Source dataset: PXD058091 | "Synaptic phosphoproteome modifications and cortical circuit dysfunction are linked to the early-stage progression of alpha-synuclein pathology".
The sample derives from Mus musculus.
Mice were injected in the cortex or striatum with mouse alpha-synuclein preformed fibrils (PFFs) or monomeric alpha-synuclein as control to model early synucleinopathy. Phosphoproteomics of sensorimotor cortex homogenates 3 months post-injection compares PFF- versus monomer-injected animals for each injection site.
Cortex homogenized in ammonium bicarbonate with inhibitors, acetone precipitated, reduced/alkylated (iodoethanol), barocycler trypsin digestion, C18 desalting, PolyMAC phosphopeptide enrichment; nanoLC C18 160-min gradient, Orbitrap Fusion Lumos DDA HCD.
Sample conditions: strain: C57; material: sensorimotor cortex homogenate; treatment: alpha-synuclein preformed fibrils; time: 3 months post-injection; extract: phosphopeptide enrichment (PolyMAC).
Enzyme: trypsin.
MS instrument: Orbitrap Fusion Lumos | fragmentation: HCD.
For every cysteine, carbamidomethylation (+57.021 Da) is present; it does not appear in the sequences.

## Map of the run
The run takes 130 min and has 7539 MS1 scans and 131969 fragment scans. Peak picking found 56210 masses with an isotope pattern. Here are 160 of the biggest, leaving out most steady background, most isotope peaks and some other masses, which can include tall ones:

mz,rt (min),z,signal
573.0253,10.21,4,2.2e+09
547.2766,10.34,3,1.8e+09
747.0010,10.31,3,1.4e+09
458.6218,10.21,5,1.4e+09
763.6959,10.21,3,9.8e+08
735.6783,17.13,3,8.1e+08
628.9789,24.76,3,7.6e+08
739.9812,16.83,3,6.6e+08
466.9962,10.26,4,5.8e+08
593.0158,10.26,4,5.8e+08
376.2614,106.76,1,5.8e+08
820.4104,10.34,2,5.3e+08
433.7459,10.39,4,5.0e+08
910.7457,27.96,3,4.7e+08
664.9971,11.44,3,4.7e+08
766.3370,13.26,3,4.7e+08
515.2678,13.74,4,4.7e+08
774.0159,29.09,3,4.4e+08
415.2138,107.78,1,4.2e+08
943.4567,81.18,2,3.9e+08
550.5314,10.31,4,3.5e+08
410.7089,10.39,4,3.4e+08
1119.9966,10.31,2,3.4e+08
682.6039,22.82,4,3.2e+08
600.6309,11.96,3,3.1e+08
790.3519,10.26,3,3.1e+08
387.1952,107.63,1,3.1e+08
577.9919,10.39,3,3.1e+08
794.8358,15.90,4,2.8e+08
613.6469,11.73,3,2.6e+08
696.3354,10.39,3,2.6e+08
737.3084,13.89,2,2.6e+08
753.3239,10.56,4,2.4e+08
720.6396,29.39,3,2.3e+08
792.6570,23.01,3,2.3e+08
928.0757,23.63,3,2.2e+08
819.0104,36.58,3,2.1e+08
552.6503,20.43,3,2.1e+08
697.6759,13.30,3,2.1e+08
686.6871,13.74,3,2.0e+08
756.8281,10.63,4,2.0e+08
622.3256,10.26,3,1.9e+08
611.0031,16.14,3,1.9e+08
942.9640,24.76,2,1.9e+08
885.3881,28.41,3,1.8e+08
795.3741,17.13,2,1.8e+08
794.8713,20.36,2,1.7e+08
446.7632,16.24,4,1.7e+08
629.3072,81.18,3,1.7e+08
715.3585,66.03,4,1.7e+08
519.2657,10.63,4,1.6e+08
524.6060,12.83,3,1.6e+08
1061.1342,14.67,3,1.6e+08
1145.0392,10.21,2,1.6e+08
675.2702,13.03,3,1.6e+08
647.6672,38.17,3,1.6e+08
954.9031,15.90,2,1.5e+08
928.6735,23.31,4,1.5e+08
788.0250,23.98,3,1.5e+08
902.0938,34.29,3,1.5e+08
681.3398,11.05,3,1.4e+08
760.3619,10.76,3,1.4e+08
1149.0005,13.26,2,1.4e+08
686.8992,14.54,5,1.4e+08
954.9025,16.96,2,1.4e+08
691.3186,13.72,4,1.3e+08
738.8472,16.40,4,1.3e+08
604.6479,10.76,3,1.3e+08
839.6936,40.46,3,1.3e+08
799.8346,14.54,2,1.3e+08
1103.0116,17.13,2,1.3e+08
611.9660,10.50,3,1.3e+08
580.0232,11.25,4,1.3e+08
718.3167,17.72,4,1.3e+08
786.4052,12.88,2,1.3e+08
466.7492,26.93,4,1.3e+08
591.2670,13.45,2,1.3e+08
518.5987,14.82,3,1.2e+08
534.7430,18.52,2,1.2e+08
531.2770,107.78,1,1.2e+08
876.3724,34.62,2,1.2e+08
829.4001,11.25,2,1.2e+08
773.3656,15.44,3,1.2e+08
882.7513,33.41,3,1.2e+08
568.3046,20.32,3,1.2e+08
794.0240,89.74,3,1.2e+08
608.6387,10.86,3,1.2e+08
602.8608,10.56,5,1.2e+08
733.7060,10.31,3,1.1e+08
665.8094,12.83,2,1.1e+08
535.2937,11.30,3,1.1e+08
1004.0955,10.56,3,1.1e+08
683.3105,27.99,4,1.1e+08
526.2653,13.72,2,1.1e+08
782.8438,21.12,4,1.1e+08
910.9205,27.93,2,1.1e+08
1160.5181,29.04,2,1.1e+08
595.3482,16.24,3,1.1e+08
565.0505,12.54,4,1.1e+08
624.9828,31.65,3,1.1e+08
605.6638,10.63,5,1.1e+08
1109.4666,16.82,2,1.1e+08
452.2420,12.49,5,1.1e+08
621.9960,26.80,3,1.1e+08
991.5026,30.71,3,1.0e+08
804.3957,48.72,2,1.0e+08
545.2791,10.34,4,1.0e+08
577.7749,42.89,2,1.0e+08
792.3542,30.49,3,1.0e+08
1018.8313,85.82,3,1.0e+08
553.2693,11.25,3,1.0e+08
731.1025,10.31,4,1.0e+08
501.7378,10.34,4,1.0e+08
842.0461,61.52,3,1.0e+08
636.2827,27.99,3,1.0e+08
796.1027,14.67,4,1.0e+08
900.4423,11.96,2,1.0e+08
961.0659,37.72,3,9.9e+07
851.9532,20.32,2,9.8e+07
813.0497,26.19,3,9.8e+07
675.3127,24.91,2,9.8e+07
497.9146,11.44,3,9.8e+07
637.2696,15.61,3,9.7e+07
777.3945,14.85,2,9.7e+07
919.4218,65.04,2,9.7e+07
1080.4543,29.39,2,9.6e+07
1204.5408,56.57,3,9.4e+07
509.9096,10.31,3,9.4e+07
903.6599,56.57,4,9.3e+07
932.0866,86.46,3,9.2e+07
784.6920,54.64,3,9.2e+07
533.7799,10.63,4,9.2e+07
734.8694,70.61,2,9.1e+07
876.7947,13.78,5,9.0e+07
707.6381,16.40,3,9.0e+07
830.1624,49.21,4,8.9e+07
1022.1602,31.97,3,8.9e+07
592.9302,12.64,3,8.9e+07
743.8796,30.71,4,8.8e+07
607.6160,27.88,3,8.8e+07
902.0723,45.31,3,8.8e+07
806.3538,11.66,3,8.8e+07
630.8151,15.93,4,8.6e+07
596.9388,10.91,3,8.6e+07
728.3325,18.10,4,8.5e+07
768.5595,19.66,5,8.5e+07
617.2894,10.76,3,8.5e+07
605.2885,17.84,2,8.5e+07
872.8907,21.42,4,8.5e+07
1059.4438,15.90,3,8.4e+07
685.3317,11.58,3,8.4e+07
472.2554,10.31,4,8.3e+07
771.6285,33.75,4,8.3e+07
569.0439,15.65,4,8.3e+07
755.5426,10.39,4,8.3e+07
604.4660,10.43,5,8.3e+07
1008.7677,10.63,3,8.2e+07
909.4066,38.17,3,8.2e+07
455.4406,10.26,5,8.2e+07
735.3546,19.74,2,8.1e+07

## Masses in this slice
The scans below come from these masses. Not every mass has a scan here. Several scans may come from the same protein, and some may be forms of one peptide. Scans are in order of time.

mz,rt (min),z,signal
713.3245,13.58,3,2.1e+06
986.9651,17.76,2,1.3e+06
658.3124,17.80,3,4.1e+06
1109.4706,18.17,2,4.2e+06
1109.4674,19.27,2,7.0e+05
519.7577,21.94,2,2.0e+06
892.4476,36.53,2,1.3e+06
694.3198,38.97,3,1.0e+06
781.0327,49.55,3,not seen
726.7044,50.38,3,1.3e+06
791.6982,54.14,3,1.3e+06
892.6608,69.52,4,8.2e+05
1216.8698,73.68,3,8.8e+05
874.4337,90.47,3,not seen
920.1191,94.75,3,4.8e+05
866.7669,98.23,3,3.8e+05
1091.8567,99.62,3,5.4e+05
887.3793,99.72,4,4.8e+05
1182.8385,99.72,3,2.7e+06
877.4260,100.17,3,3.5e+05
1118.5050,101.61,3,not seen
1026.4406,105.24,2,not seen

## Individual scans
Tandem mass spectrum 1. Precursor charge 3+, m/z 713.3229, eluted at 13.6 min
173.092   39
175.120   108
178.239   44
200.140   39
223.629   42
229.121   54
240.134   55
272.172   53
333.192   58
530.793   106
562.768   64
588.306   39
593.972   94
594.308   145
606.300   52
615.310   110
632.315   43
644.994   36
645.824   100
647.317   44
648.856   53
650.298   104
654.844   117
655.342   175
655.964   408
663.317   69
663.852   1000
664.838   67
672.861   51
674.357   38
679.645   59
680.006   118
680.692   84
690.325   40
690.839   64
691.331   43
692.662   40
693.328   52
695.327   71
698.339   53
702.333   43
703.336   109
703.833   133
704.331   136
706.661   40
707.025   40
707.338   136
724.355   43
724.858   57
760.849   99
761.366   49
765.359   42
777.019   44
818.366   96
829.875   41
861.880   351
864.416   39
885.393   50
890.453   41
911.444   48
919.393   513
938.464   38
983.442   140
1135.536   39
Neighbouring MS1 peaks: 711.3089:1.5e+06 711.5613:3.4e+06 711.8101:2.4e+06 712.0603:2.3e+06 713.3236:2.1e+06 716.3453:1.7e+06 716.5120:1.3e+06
Peak assignments:
173.092 → b2
175.120 → y1
223.629 → y3^2+
530.793 → y9^2+
588.306 → y10^2+
645.824 → y11^2+
655.964 → y17^3+
679.645 → y18^3+
703.336 → y12^2+
703.833 → y12^2+ M+1
704.331 → y12^2+ M+2
760.849 → y13^2+
818.366 → y14^2+
861.880 → y15^2+
919.393 → y16^2+
983.442 → y17^2+
First choice: TAKDSDDDDDVTVTVDRDR
Match probability: 99%

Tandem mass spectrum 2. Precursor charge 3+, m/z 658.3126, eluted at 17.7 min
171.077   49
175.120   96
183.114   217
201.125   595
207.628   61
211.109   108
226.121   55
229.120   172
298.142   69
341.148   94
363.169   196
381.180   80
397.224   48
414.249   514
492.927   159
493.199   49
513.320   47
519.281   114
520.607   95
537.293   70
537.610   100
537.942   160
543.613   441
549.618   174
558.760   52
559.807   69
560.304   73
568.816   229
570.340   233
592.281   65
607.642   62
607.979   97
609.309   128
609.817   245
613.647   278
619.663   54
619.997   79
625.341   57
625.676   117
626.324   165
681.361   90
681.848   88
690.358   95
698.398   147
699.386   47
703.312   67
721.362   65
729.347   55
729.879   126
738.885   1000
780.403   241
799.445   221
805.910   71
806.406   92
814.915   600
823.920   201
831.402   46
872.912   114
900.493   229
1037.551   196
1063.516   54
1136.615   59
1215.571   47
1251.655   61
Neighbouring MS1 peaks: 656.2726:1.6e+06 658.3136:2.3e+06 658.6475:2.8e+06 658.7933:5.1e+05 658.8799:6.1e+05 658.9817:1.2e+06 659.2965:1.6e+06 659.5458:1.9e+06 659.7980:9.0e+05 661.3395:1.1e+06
Peak assignments:
175.120 → y1
201.125 → a2
207.628 → y4^2+
211.109 → b2-H2O
226.121 → internal-PQ
229.120 → b2
298.142 → b3-H2O
341.148 → internal-PQD
397.224 → y4-NH3
414.249 → y4
513.320 → y5
519.281 → y10^2+
559.807 → y11-H2O^2+
560.304 → y11-NH3^2+
568.816 → y11^2+
570.340 → y6
626.324 → y12^2+
681.848 → y13-NH3^2+
690.358 → y13^2+
698.398 → y7
729.879 → y14-H2O^2+
738.885 → y14^2+
780.403 → y15-H3PO4^2+
799.445 → y8
823.920 → y16-H3PO4^2+
872.912 → y16^2+
900.493 → y9
1037.551 → y10
1136.615 → y11
1251.655 → y12
First choice: EVST[+79.9663]PQDVHTTQGVPAAR
Match probability: 90%
Other contenders: EVS[+79.9663]TPQDVHTTQGVPAAR, probability 5%

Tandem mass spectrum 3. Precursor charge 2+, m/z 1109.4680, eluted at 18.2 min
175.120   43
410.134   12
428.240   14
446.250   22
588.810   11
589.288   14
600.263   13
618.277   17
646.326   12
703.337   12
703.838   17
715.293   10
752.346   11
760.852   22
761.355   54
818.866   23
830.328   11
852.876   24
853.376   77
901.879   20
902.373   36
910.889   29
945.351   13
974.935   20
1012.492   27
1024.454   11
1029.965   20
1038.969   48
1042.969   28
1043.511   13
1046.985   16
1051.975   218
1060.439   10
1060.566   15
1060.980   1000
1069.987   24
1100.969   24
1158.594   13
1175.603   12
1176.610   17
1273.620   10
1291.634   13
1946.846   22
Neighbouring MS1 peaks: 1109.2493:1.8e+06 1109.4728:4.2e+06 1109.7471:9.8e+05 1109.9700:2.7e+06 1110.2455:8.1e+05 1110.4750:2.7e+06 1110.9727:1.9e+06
Against scan 1, the neutral mass is about 79.97 Da heavier. Recurring here: scan 1's y1, y12^2+ and y13^2+.
Peak assignments:
175.120 → y1
428.240 → y3-H2O
446.250 → y3
600.263 → b6-H3PO4
703.337 → y12^2+
703.838 → y12^2+ M+1
715.293 → b7-H3PO4
752.346 → y13-NH3^2+
760.852 → y13^2+
830.328 → b8-H3PO4
852.876 → y15-H3PO4^2+
945.351 → b9-H3PO4
1060.566 → y9
1100.969 → p-NH3^2+
1158.594 → y10-NH3
1175.603 → y10
1176.610 → y10 M+1
1273.620 → y11-NH3
First choice: TAKDS[+79.9663]DDDDDVTVTVDRDR
Match probability: 85%
Other contenders: other, probability 15%

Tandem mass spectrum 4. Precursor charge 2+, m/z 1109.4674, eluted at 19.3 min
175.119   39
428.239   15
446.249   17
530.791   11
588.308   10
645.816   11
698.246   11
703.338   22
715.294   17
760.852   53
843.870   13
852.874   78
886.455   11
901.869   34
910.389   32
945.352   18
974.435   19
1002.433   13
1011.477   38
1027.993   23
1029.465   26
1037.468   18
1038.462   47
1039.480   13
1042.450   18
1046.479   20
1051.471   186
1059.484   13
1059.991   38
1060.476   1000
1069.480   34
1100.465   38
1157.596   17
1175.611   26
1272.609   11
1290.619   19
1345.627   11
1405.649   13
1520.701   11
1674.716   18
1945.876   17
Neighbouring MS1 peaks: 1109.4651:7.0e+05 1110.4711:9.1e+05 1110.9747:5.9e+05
The same precursor as scan 3. The peaks in common include scan 3's y1, y3, y10, y12^2+ and y13^2+.
Peak assignments:
175.119 → y1
428.239 → y3-H2O
446.249 → y3
530.791 → y9^2+
588.308 → y10^2+
645.816 → y11^2+
698.246 → b6
703.338 → y12^2+
715.294 → b7-H3PO4
760.852 → y13^2+
852.874 → y15-H3PO4^2+
901.869 → y15^2+
910.389 → y16-H3PO4^2+
945.352 → b9-H3PO4
974.435 → y17-H3PO4^2+
1060.476 → p-H3PO4^2+
1100.465 → p-H2O^2+
1157.596 → y10-H2O
1175.611 → y10
1272.609 → y11-H2O
1290.619 → y11
1405.649 → y12
1520.701 → y13
1674.716 → b16-H3PO4
1945.876 → b18-H3PO4
First choice: TAKDS[+79.9663]DDDDDVTVTVDRDR
Match probability: 99%

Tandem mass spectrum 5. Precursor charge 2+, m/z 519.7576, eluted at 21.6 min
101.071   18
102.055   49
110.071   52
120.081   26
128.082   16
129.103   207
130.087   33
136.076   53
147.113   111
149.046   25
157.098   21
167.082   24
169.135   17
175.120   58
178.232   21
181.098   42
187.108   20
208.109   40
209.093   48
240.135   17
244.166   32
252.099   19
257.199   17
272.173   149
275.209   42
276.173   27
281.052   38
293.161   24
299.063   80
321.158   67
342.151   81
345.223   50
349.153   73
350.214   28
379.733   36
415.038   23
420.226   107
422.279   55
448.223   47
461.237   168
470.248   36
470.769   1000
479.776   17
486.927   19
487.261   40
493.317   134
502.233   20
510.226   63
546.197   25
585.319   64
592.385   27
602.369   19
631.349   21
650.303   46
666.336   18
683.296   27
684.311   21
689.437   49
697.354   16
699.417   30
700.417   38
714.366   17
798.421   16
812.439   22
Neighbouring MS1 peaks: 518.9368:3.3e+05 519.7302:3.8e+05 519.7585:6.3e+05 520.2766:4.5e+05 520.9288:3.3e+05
Peak assignments:
101.071 → immonium Q
120.081 → immonium F
129.103 → y1-H2O
130.087 → y1-NH3
147.113 → y1
252.099 → b3-H3PO4
257.199 → y2-H2O
275.209 → y2
276.173 → internal-FK
345.223 → y6^2+
349.153 → b4-H3PO4
379.733 → y7-H3PO4^2+
422.279 → y3
448.223 → b5-H3PO4
470.769 → p-H3PO4^2+
493.317 → y4
546.197 → b5
592.385 → y5
689.437 → y6
First choice: [-17.0265]-QAS[+79.9663]PVAFKK
Match probability: 99%

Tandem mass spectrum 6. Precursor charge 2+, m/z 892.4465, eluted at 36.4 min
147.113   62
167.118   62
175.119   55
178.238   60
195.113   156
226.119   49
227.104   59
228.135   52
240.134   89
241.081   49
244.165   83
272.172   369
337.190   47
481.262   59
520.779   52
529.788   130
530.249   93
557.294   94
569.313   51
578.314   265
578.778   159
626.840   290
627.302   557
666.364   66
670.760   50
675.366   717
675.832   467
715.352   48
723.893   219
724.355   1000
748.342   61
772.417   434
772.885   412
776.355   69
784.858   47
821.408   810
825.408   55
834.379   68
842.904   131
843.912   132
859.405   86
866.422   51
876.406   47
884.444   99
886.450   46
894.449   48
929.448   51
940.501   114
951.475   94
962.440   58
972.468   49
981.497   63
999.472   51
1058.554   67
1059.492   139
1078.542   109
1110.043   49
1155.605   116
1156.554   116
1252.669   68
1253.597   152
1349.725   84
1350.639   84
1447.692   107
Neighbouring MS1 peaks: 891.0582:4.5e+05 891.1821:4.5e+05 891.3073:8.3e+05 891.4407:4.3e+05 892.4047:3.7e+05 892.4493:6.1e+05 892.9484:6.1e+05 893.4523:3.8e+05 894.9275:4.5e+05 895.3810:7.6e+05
Peak assignments:
167.118 → internal-PP-CO
175.119 → y1
195.113 → internal-PP
240.134 → b3
272.172 → y2
337.190 → b4
481.262 → y9-H3PO4^2+
529.788 → y10-H3PO4^2+
530.249 → y9^2+
578.314 → y11-H3PO4^2+
578.778 → y10^2+
626.840 → y12-H3PO4^2+
627.302 → y11^2+
675.366 → y13-H3PO4^2+
675.832 → y12^2+
715.352 → y13-H2O^2+
723.893 → y14-H3PO4^2+
724.355 → y13^2+
772.417 → y15-H3PO4^2+
772.885 → y14^2+
821.408 → y15^2+
962.440 → y8
1058.554 → y10-H3PO4
1059.492 → y9
1155.605 → y11-H3PO4
1156.554 → y10
1252.669 → y12-H3PO4
1253.597 → y11
1349.725 → y13-H3PO4
1350.639 → y12
1447.692 → y13
First choice: AAPPPPPPPPPLESS[+79.9663]PR
Match probability: 90%
Other contenders: AAPPPPPPPPPLES[+79.9663]SPR, probability 5%

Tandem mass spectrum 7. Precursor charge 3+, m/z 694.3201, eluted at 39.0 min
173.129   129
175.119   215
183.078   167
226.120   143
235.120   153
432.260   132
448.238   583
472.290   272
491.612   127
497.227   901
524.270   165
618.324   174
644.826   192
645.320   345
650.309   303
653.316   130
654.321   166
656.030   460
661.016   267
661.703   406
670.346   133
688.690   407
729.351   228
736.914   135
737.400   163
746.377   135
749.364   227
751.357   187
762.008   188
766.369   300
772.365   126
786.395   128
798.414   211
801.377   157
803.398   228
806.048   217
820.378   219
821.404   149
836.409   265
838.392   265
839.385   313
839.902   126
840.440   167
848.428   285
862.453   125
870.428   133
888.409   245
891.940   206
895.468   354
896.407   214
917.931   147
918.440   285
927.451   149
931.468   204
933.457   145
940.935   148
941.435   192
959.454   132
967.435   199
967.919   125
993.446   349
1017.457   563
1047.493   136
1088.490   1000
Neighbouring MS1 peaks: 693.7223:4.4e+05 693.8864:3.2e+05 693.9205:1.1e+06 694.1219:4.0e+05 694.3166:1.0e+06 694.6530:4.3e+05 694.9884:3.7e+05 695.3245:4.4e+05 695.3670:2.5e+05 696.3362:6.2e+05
Peak assignments:
175.119 → y1
183.078 → b2-H2O
226.120 → internal-APG
448.238 → y9-H3PO4^2+
472.290 → y4
497.227 → y9^2+
798.414 → y8-H3PO4
839.902 → y15^2+
848.428 → y16-H3PO4^2+
888.409 → b8
891.940 → y17-H3PO4^2+
895.468 → y9-H3PO4
927.451 → y18-H3PO4^2+
940.935 → y17^2+
941.435 → y17^2+ M+1
967.435 → y18-H2O^2+
993.446 → y9
1017.457 → b9
1088.490 → b10
First choice: [+42.0106]-SASDSIREEAPGAES[+79.9663]PSLR
Match probability: 90%

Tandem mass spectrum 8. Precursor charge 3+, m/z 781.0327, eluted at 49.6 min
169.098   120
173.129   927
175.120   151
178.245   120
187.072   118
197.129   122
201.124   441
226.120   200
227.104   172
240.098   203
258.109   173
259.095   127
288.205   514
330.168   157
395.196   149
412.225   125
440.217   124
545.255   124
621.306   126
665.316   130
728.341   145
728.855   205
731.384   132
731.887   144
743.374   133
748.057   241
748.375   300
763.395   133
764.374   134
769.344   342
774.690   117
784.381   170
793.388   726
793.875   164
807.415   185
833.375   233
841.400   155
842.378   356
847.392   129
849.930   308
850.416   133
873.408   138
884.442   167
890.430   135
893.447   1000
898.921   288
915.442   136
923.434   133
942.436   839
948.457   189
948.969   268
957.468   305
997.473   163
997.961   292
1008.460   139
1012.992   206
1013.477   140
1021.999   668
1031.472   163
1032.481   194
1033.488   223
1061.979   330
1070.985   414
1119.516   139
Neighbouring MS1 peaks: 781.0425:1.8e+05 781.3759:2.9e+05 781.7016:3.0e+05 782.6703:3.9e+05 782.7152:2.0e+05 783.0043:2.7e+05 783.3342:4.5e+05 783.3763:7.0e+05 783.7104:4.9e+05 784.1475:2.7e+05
Peak assignments:
173.129 → a2
175.120 → y1
187.072 → internal-EG
201.124 → b2
240.098 → internal-EQ-H2O
258.109 → internal-EQ
259.095 → internal-EE
288.205 → y2
330.168 → b3
440.217 → b4-H2O
545.255 → b5
728.855 → y13-H3PO4^2+
748.375 → p-H3PO4^3+
769.344 → y13-NH3^2+
793.388 → y14-H3PO4^2+
833.375 → y14-H2O^2+
842.378 → y14^2+
849.930 → y15-H3PO4^2+
893.447 → y16-H3PO4^2+
898.921 → y15^2+
915.442 → b8
942.436 → y16^2+
957.468 → y17-H3PO4^2+
997.473 → y17-H2O^2+
997.961 → y17-NH3^2+
1021.999 → y18-H3PO4^2+
1061.979 → y18-H2O^2+
1070.985 → y18^2+
First choice: SIEQSIEQEEGLNRSS[+79.9663]ADLR
Match probability: 50%
Other contenders: SIEQSIEQEEGLNRS[+79.9663]SADLR, probability 40%

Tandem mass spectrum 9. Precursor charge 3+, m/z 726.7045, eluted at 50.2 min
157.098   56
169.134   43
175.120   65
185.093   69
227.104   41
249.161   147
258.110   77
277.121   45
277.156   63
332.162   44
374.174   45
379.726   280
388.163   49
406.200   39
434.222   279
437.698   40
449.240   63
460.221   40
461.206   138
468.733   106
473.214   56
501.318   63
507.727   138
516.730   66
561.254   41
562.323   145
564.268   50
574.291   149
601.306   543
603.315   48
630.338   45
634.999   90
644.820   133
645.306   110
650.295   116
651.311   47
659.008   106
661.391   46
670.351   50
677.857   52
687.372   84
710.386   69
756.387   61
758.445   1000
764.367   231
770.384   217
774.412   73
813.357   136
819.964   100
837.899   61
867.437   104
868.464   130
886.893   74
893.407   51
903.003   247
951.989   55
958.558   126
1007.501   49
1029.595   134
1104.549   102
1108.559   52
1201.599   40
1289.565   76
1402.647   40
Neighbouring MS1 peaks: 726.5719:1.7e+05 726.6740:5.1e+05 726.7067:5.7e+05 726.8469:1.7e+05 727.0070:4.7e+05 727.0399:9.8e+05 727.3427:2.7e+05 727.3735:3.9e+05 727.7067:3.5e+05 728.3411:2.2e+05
Peak assignments:
258.110 → b3-H2O
379.726 → y8^2+
449.240 → y5
562.323 → y6
634.999 → y18^3+
661.391 → y7
758.445 → y8
819.964 → y16^2+
903.003 → y18-H3PO4^2+
951.989 → y18^2+
958.558 → y10
1007.501 → b20-H2O^2+
1029.595 → y11
1289.565 → b12-H2O
1402.647 → b13-H2O
First choice: SSTPS[+79.9663]PERQVASIPVLSGGTK
Match probability: 90%

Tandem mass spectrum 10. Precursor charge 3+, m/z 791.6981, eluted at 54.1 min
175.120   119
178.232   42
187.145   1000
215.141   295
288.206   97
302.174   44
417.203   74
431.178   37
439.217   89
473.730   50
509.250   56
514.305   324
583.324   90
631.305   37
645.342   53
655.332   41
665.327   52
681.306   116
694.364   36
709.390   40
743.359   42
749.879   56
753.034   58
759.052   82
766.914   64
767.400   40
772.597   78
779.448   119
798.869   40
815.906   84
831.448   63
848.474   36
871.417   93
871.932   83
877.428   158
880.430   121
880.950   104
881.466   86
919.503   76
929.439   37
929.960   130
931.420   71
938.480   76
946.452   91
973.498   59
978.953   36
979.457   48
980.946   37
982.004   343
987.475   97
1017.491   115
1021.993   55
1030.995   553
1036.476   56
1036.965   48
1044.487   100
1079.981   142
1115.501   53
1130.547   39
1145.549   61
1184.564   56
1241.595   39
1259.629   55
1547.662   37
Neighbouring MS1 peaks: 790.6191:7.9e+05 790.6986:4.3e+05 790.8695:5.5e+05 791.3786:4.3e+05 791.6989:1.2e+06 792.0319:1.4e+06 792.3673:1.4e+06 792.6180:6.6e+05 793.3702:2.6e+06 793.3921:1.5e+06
Peak assignments:
175.120 → y1
187.145 → a2
215.141 → b2
288.206 → y2
302.174 → b3
417.203 → b4
439.217 → y7^2+
473.730 → y8-H3PO4^2+
509.250 → y9-H3PO4^2+
514.305 → y4
583.324 → y5-H3PO4
681.306 → y5
694.364 → y12-H3PO4^2+
743.359 → y12^2+
779.448 → y7-H3PO4
798.869 → y13-NH3^2+
815.906 → y14-H3PO4^2+
877.428 → y7
880.430 → y15-H3PO4^2+
929.960 → y16-H3PO4^2+
946.452 → y8-H3PO4
978.953 → y16^2+
979.457 → y16^2+ M+1
987.475 → y17-H3PO4^2+
1017.491 → y9-H3PO4
1030.995 → y18-H3PO4^2+
1036.476 → y17^2+
1079.981 → y18^2+
1145.549 → b10
1241.595 → b11-NH3
1259.629 → y11-H3PO4
First choice: TLSDVEDQKELAS[+79.9663]PVS[+79.9663]PELR
Match probability: 99%

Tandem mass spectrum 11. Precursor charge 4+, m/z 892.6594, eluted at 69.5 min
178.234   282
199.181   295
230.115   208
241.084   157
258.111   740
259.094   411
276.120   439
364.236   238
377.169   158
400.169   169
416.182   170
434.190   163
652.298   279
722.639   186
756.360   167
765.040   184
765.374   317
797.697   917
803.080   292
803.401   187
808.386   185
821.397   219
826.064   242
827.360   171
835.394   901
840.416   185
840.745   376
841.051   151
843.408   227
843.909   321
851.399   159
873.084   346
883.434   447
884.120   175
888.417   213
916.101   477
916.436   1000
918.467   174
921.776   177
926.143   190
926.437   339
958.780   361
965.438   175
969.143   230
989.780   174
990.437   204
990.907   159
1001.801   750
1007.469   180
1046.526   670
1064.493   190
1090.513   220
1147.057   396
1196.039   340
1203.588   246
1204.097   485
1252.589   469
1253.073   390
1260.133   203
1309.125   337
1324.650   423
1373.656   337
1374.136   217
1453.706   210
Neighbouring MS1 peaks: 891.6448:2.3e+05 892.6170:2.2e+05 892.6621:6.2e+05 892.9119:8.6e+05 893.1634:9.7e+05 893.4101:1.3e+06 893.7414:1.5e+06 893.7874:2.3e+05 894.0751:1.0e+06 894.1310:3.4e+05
Peak assignments:
199.181 → a2
230.115 → internal-TQ
258.111 → y2-H2O
259.094 → y2-NH3
276.120 → y2
364.236 → b3
377.169 → y3
416.182 → y4-H2O
434.190 → y4
797.697 → b20^3+
835.394 → b21^3+
873.084 → b22^3+
916.101 → b23^3+
916.436 → b23^3+ M+1
958.780 → b24^3+
1001.801 → b25^3+
1064.493 → b27^3+
1147.057 → b20-H3PO4^2+
1196.039 → b20^2+
1203.588 → b21-H3PO4^2+
1204.097 → b21-H3PO4^2+ M+1
1252.589 → b21^2+
1260.133 → b22-H3PO4^2+
1309.125 → b22^2+
1324.650 → b23-H3PO4^2+
1373.656 → b23^2+
First choice: LIHEDGIIRPYDRQES[+79.9663]EGSDLLEQEMGTQE
Match probability: 50%
Other contenders: LIHEDGIIRPYDRQESEGS[+79.9663]DLLEQEMGTQE, probability 35%

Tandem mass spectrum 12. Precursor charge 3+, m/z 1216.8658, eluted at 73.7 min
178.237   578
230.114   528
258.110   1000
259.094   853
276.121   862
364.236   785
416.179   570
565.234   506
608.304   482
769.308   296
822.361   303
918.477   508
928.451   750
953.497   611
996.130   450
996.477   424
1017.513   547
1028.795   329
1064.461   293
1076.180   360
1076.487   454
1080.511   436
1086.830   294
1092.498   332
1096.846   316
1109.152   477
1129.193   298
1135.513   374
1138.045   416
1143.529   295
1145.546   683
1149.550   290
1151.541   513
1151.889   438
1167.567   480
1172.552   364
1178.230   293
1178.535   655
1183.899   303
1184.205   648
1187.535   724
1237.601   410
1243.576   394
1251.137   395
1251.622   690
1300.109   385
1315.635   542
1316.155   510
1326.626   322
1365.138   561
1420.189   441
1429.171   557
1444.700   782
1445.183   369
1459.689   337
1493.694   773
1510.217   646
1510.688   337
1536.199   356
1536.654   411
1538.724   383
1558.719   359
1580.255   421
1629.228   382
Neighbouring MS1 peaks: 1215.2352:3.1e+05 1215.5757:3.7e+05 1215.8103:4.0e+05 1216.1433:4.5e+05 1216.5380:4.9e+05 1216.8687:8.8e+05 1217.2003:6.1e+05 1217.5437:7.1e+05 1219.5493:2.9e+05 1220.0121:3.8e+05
Peak assignments:
258.110 → y2-H2O
259.094 → y2-NH3
276.121 → y2
364.236 → b3
416.179 → y4-H2O
565.234 → y5
608.304 → b5
918.477 → b15^2+
1017.513 → b17-H3PO4^2+
1064.461 → y9
1243.576 → b21-H3PO4^2+
1300.109 → b22-H3PO4^2+
1558.719 → b26-H3PO4^2+
First choice: LIHEDGIIRPYDRQES[+79.9663]EGS[+79.9663]DLLEQEMGTQE picked at isotope +1
Match probability: 85%
Other contenders: other, probability 15%

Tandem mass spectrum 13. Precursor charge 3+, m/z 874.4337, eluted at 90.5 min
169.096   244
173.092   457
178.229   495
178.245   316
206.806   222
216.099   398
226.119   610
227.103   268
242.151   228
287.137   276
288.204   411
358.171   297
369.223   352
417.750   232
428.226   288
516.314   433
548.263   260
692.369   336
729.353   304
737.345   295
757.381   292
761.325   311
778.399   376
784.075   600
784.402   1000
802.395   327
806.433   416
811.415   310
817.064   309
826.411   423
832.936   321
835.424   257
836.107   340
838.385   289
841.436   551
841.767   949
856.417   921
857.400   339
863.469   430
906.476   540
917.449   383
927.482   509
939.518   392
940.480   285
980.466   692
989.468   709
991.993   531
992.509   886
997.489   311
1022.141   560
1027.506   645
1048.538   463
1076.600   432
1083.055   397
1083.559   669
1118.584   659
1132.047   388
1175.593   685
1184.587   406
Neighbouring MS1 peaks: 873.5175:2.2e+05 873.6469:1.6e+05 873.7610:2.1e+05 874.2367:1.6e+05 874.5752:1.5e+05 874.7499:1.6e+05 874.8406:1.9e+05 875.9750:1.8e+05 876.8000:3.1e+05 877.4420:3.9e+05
Peak assignments:
173.092 → b2
287.137 → b3
288.204 → y2
358.171 → b4
516.314 → y4
692.369 → y11^2+
778.399 → y6
806.433 → y13^2+
841.436 → p-H3PO4^3+
841.767 → p-H3PO4^3+ M+1
927.482 → y15^2+
991.993 → y16^2+
1048.538 → y17^2+
1083.055 → y18-H3PO4^2+
1083.559 → y18-H3PO4^2+ M+1
1118.584 → y19-H3PO4^2+
1132.047 → y18^2+
1175.593 → y20-H3PO4^2+
1184.587 → y9
First choice: TANAS[+79.9663]LEEIIDKAYDKFDVEIR picked at isotope +1
Match probability: 99%

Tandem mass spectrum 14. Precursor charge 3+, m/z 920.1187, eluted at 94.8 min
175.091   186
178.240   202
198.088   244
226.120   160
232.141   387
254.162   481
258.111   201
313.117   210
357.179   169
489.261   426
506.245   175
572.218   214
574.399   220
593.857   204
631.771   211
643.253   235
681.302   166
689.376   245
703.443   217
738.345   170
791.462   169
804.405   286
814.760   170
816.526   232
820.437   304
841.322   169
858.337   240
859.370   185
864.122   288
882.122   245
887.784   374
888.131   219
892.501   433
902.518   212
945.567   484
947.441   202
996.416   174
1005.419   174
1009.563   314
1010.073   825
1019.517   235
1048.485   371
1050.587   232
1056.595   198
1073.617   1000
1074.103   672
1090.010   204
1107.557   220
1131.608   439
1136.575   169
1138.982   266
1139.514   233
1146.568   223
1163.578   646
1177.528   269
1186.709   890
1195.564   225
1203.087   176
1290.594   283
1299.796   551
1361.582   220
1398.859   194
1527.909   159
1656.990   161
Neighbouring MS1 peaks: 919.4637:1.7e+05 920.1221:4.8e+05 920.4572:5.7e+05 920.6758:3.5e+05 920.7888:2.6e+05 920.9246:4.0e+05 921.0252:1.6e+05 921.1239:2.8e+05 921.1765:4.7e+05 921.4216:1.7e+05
Peak assignments:
175.091 → a2
357.179 → internal-QEV
572.218 → b6-H3PO4
574.399 → y5
593.857 → y10^2+
643.253 → b7-H3PO4
703.443 → y6
816.526 → y7
858.337 → b9-H3PO4
945.567 → y8
1005.419 → b10-H3PO4
1009.563 → y17^2+
1056.595 → y9-NH3
1073.617 → y9
1186.709 → y10
1299.796 → y11
1361.582 → b13-H3PO4
1398.859 → y12
1527.909 → y13
First choice: AMS[+79.9663]QDGASQFQEVILQELELSVKK
Match probability: 90%

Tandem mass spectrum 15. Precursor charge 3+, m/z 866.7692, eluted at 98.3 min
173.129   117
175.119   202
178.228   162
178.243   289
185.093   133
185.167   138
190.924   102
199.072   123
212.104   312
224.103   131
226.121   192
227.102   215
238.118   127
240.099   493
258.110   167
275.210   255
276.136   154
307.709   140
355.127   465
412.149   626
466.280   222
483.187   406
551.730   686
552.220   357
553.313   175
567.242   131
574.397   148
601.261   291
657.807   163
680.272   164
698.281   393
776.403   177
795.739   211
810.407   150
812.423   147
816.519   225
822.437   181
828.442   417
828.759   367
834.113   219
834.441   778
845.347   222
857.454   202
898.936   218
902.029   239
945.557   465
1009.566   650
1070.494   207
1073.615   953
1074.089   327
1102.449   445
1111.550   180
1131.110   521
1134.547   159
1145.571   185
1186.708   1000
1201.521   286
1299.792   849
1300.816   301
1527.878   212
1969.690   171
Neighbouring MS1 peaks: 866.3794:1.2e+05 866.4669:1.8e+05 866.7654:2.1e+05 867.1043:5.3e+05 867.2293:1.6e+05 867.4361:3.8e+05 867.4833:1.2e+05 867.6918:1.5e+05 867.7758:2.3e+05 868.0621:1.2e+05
Compared with scan 14, the neutral mass is about 160.05 Da lighter. The peaks in common include scan 14's y5, y7, y8, y9, y10, y11, y13 and y17^2+.
Peak assignments:
240.099 → b2-H3PO4
258.110 → internal-QE
275.210 → y2
276.136 → internal-QF
355.127 → b3-H3PO4
412.149 → b4-H3PO4
483.187 → b5-H3PO4
574.397 → y5
698.281 → b7-H3PO4
816.519 → y7
834.113 → p-H3PO4^3+
845.347 → b8-H3PO4
902.029 → y15^2+
945.557 → y8
1009.566 → y17^2+
1073.615 → y9
1102.449 → b10-H3PO4
1131.110 → y20^2+
1186.708 → y10
1201.521 → b11-H3PO4
1299.792 → y11
1527.878 → y13
First choice: [+42.0106]-S[+79.9663]QDGASQFQEVILQELELSVKK
Match probability: 99%

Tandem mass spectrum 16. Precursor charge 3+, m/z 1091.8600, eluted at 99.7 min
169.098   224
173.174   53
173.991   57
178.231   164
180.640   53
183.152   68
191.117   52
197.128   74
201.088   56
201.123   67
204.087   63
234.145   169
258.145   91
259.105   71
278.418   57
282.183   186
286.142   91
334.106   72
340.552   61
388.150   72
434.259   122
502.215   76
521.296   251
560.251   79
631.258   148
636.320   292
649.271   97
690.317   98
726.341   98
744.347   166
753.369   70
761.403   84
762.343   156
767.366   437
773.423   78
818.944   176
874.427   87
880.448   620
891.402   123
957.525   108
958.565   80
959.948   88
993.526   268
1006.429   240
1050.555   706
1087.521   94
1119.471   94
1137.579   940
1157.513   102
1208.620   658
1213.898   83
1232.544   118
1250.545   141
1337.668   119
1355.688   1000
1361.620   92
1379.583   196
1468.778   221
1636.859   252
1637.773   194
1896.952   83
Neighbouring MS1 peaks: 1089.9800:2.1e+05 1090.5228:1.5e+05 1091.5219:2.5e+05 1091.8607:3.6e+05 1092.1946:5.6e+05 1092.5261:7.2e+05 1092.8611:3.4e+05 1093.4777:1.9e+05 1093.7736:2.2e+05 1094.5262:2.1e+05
Peak assignments:
169.098 → internal-PA
201.123 → internal-SI
234.145 → y2
258.145 → internal-SGI
259.105 → internal-SGN
282.183 → internal-PAI
286.142 → b3-H2O
334.106 → internal-MDS
434.259 → y4
502.215 → b5-H2O
521.296 → y5
631.258 → b6-H2O
636.320 → y6
649.271 → b6
744.347 → b7-H2O
761.403 → y15-H2O^2+
762.343 → b7
767.366 → y7
818.944 → y16^2+
880.448 → y8
891.402 → b8
993.526 → y9
1006.429 → b9
1050.555 → y10
1119.471 → b10-H2O
1137.579 → y11
1208.620 → y12
1232.544 → b11-H2O
1250.545 → b11
1337.668 → y13-H2O
1355.688 → y13
1379.583 → b12
1468.778 → y14
1636.859 → y16
First choice: TTTSEELEDMLESGNPAIFASGIIMDSSISK
Match probability: 99%

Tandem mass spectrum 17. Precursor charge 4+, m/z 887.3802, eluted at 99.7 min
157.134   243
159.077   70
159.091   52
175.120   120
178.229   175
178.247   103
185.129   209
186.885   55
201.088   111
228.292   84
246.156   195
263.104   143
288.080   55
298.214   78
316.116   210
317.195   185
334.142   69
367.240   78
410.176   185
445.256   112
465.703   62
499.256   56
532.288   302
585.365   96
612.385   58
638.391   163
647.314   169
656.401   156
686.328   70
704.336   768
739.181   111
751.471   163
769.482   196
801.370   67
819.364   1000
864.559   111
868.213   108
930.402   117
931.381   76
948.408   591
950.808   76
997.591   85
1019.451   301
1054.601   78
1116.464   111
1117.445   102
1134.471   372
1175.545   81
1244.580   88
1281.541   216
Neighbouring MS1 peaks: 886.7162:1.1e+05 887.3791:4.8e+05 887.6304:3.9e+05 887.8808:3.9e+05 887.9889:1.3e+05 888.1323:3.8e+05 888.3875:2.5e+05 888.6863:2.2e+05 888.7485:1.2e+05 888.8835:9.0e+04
Peak assignments:
157.134 → a2
159.077 → internal-GT
175.120 → y1
185.129 → b2
201.088 → internal-AE
246.156 → y2
263.104 → internal-FD
298.214 → b3
316.116 → internal-DAE
317.195 → y3
334.142 → internal-FDA
410.176 → internal-FFD
445.256 → y4
465.703 → y9-H2O^2+
532.288 → y5
638.391 → b7-H2O
647.314 → y6
656.401 → b7
686.328 → y7-H2O
704.336 → y7
751.471 → b8-H2O
769.482 → b8
819.364 → y8
864.559 → b9-H2O
930.402 → y9-H2O
931.381 → y9-NH3
948.408 → y9
997.591 → b10
1019.451 → y10
1116.464 → y11-H2O
1117.445 → y11-NH3
1134.471 → y11
1281.541 → y12
First choice: ALLGTSLLLDGVES[+79.9663]ES[+79.9663]DEEFFDAEDGDSQAAR
Match probability: 98%

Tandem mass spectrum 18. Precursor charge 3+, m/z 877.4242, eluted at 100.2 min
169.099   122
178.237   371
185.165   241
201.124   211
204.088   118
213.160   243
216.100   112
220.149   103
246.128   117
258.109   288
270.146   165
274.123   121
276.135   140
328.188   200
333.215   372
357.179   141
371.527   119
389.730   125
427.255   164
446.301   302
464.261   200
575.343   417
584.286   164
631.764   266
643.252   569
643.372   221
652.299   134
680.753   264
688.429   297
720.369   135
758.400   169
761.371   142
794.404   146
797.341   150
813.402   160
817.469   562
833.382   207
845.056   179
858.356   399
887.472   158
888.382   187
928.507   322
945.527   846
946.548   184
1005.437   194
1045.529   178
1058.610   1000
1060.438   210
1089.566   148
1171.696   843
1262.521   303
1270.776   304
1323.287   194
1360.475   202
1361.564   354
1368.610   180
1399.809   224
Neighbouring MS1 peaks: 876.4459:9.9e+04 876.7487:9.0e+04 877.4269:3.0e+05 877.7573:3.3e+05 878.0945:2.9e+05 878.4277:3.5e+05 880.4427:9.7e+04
Compared with scan 14, the neutral mass is about 128.08 Da lighter. Moved by the same mass: scan 14's y7 to 688.429 (y6 here), y8 to 817.469 (y7 here), y9 to 945.527 (y8 here), y10 to 1058.610 (y9 here), y11 to 1171.696 (y10 here).
Peak assignments:
185.165 → internal-VI-CO
201.124 → internal-LS
213.160 → internal-VI
216.100 → internal-SQ
258.109 → internal-QE
276.135 → internal-QF
333.215 → y3
357.179 → internal-QEV
446.301 → y4
464.261 → y8-H2O^2+
575.343 → y5
643.252 → b7-H3PO4
688.429 → y6
817.469 → y7
858.356 → b9-H3PO4
928.507 → y8-NH3
945.527 → y8
1058.610 → y9
1171.696 → y10
1262.521 → b12-H3PO4
1270.776 → y11
1360.475 → b12
1361.564 → b13-H3PO4
1399.809 → y12
First choice: AMS[+79.9663]QDGASQFQEVILQELELSVK
Match probability: 85%
Other contenders: AMSQDGAS[+79.9663]QFQEVILQELELSVK, probability 15%

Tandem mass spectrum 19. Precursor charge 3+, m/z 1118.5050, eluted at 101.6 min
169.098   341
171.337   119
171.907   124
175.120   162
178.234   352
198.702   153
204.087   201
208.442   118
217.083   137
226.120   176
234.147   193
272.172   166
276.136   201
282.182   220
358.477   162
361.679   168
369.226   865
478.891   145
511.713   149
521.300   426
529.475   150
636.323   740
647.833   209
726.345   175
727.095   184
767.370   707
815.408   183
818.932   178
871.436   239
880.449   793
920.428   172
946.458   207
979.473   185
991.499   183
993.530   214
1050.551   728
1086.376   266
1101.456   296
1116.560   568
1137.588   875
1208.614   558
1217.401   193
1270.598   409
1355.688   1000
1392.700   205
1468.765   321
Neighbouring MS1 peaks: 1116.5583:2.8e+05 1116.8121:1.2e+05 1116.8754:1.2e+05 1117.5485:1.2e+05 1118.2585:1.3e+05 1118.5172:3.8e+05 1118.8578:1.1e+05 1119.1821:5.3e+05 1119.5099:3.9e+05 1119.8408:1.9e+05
Peak assignments:
169.098 → internal-PA
217.083 → internal-ES
234.147 → y2
282.182 → internal-PAI
521.300 → y5
636.323 → y6
767.370 → y7
818.932 → y16^2+
880.449 → y8
993.530 → y9
1050.551 → y10
1086.376 → b9
1137.588 → y11
1208.614 → y12
1355.688 → y13
1468.765 → y14
First choice: TTTS[+79.9663]EELEDMLESGNPAIFASGIIMDSSISK
Match probability: 40%
Other contenders: T[+79.9663]TTSEELEDMLESGNPAIFASGIIMDSSISK, probability 15%; TTT[+79.9663]SEELEDMLESGNPAIFASGIIMDSSISK, probability 15%; TT[+79.9663]TSEELEDMLESGNPAIFASGIIMDSSISK, probability 15%; other, probability 15%
Probably mixed in: GFAFDCDDVNFTTDNLCFVGLMSMIDPPR (3+, m/z 1118.83): y1 175.120, y2 272.172, b3 276.136, y3 369.226, y7 815.408, y10 1116.560

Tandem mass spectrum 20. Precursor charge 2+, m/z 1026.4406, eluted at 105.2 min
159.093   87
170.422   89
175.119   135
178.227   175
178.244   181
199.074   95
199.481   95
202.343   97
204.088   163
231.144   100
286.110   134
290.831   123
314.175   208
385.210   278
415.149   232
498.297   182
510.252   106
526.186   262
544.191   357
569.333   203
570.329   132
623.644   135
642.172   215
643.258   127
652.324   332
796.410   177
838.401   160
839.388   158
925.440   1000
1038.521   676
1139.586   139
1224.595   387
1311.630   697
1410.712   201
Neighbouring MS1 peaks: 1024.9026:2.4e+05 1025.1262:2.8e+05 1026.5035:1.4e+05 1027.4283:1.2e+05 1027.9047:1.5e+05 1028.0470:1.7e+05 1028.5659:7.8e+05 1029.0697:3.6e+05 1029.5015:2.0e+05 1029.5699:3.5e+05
Peak assignments:
159.093 → immonium W
175.119 → y1
199.074 → b2-H3PO4
415.149 → b4-H3PO4
544.191 → b5-H3PO4
642.172 → b5
643.258 → b6-H3PO4
652.324 → y5
838.401 → y6
925.440 → y7
1038.521 → y8
1224.595 → y9
1311.630 → y10
1410.712 → y11
First choice: [+42.0106]-SS[+79.9663]SEEVSWISWFCGLR
Match probability: 40%
Other contenders: [+42.0106]-S[+79.9663]SSEEVSWISWFCGLR, probability 35%; [+42.0106]-SSS[+79.9663]EEVSWISWFCGLR, probability 25%

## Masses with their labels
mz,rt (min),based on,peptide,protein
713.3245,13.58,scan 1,TAKDSDDDDDVTVTVDRDR,Stx1a
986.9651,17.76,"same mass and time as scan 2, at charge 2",EVST[+79.9663]PQDVHTTQGVPAAR (site uncertain),Vps13c
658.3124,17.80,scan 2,EVST[+79.9663]PQDVHTTQGVPAAR (site uncertain),Vps13c
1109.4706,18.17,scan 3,TAKDS[+79.9663]DDDDDVTVTVDRDR,Stx1a
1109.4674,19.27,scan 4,TAKDS[+79.9663]DDDDDVTVTVDRDR,Stx1a
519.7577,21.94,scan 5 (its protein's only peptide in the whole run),[-17.0265]-QAS[+79.9663]PVAFKK,Npy1r (rests on one peptide)
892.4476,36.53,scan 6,AAPPPPPPPPPLESS[+79.9663]PR (site uncertain),Ubr4
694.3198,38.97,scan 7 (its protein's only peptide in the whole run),[+42.0106]-SASDSIREEAPGAES[+79.9663]PSLR,Tmub1 (rests on one peptide)
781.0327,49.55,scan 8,SIEQSIEQEEGLNRSS[+79.9663]ADLR (site uncertain),Stx1a
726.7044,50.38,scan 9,SSTPS[+79.9663]PERQVASIPVLSGGTK,Vps13c
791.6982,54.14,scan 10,TLSDVEDQKELAS[+79.9663]PVS[+79.9663]PELR,Ubr4
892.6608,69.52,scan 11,LIHEDGIIRPYDRQES[+79.9663]EGSDLLEQEMGTQE (site uncertain),a variant or close relative of Vps13c
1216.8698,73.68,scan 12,LIHEDGIIRPYDRQES[+79.9663]EGS[+79.9663]DLLEQEMGTQE picked at isotope +1,a variant or close relative of Vps13c
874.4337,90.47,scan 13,TANAS[+79.9663]LEEIIDKAYDKFDVEIR picked at isotope +1,Vps13c
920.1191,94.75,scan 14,AMS[+79.9663]QDGASQFQEVILQELELSVKK,Ugp2
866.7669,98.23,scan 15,[+42.0106]-S[+79.9663]QDGASQFQEVILQELELSVKK,Ugp2
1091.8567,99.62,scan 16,TTTSEELEDMLESGNPAIFASGIIMDSSISK,Stx1a
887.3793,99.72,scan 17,ALLGTSLLLDGVES[+79.9663]ES[+79.9663]DEEFFDAEDGDSQAAR,Vps13c
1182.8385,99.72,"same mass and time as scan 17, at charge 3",ALLGTSLLLDGVES[+79.9663]ES[+79.9663]DEEFFDAEDGDSQAAR,Vps13c
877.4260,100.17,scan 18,AMS[+79.9663]QDGASQFQEVILQELELSVK (site uncertain),Ugp2
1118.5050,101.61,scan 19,TTTS[+79.9663]EELEDMLESGNPAIFASGIIMDSSISK (site uncertain),Stx1a
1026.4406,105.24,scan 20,[+42.0106]-SS[+79.9663]SEEVSWISWFCGLR (site uncertain),Csnk2b

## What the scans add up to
- Scans 1, 3, 4, 8, 16 and 19: 3 peptides of Syntaxin-1A (Stx1a, O35526). These scans cover residues 10-28, 95-114 and 159-189 of its 288 residues.
- Scans 2, 9, 11, 12, 13 and 17: 5 peptides of Intermembrane lipid transfer protein VPS13C (Vps13c, Q8BX70) or of its close relatives.
- Scans 6 and 10: 2 peptides of E3 ubiquitin-protein ligase UBR4 (Ubr4, A2AN08). These scans cover residues 166-185 and 606-622 of its 5180 residues.
- Scans 14, 15 and 18: 3 peptides of UTP--glucose-1-phosphate uridylyltransferase (Ugp2, Q91ZJ5). These scans cover residues 11-34 of its 508 residues.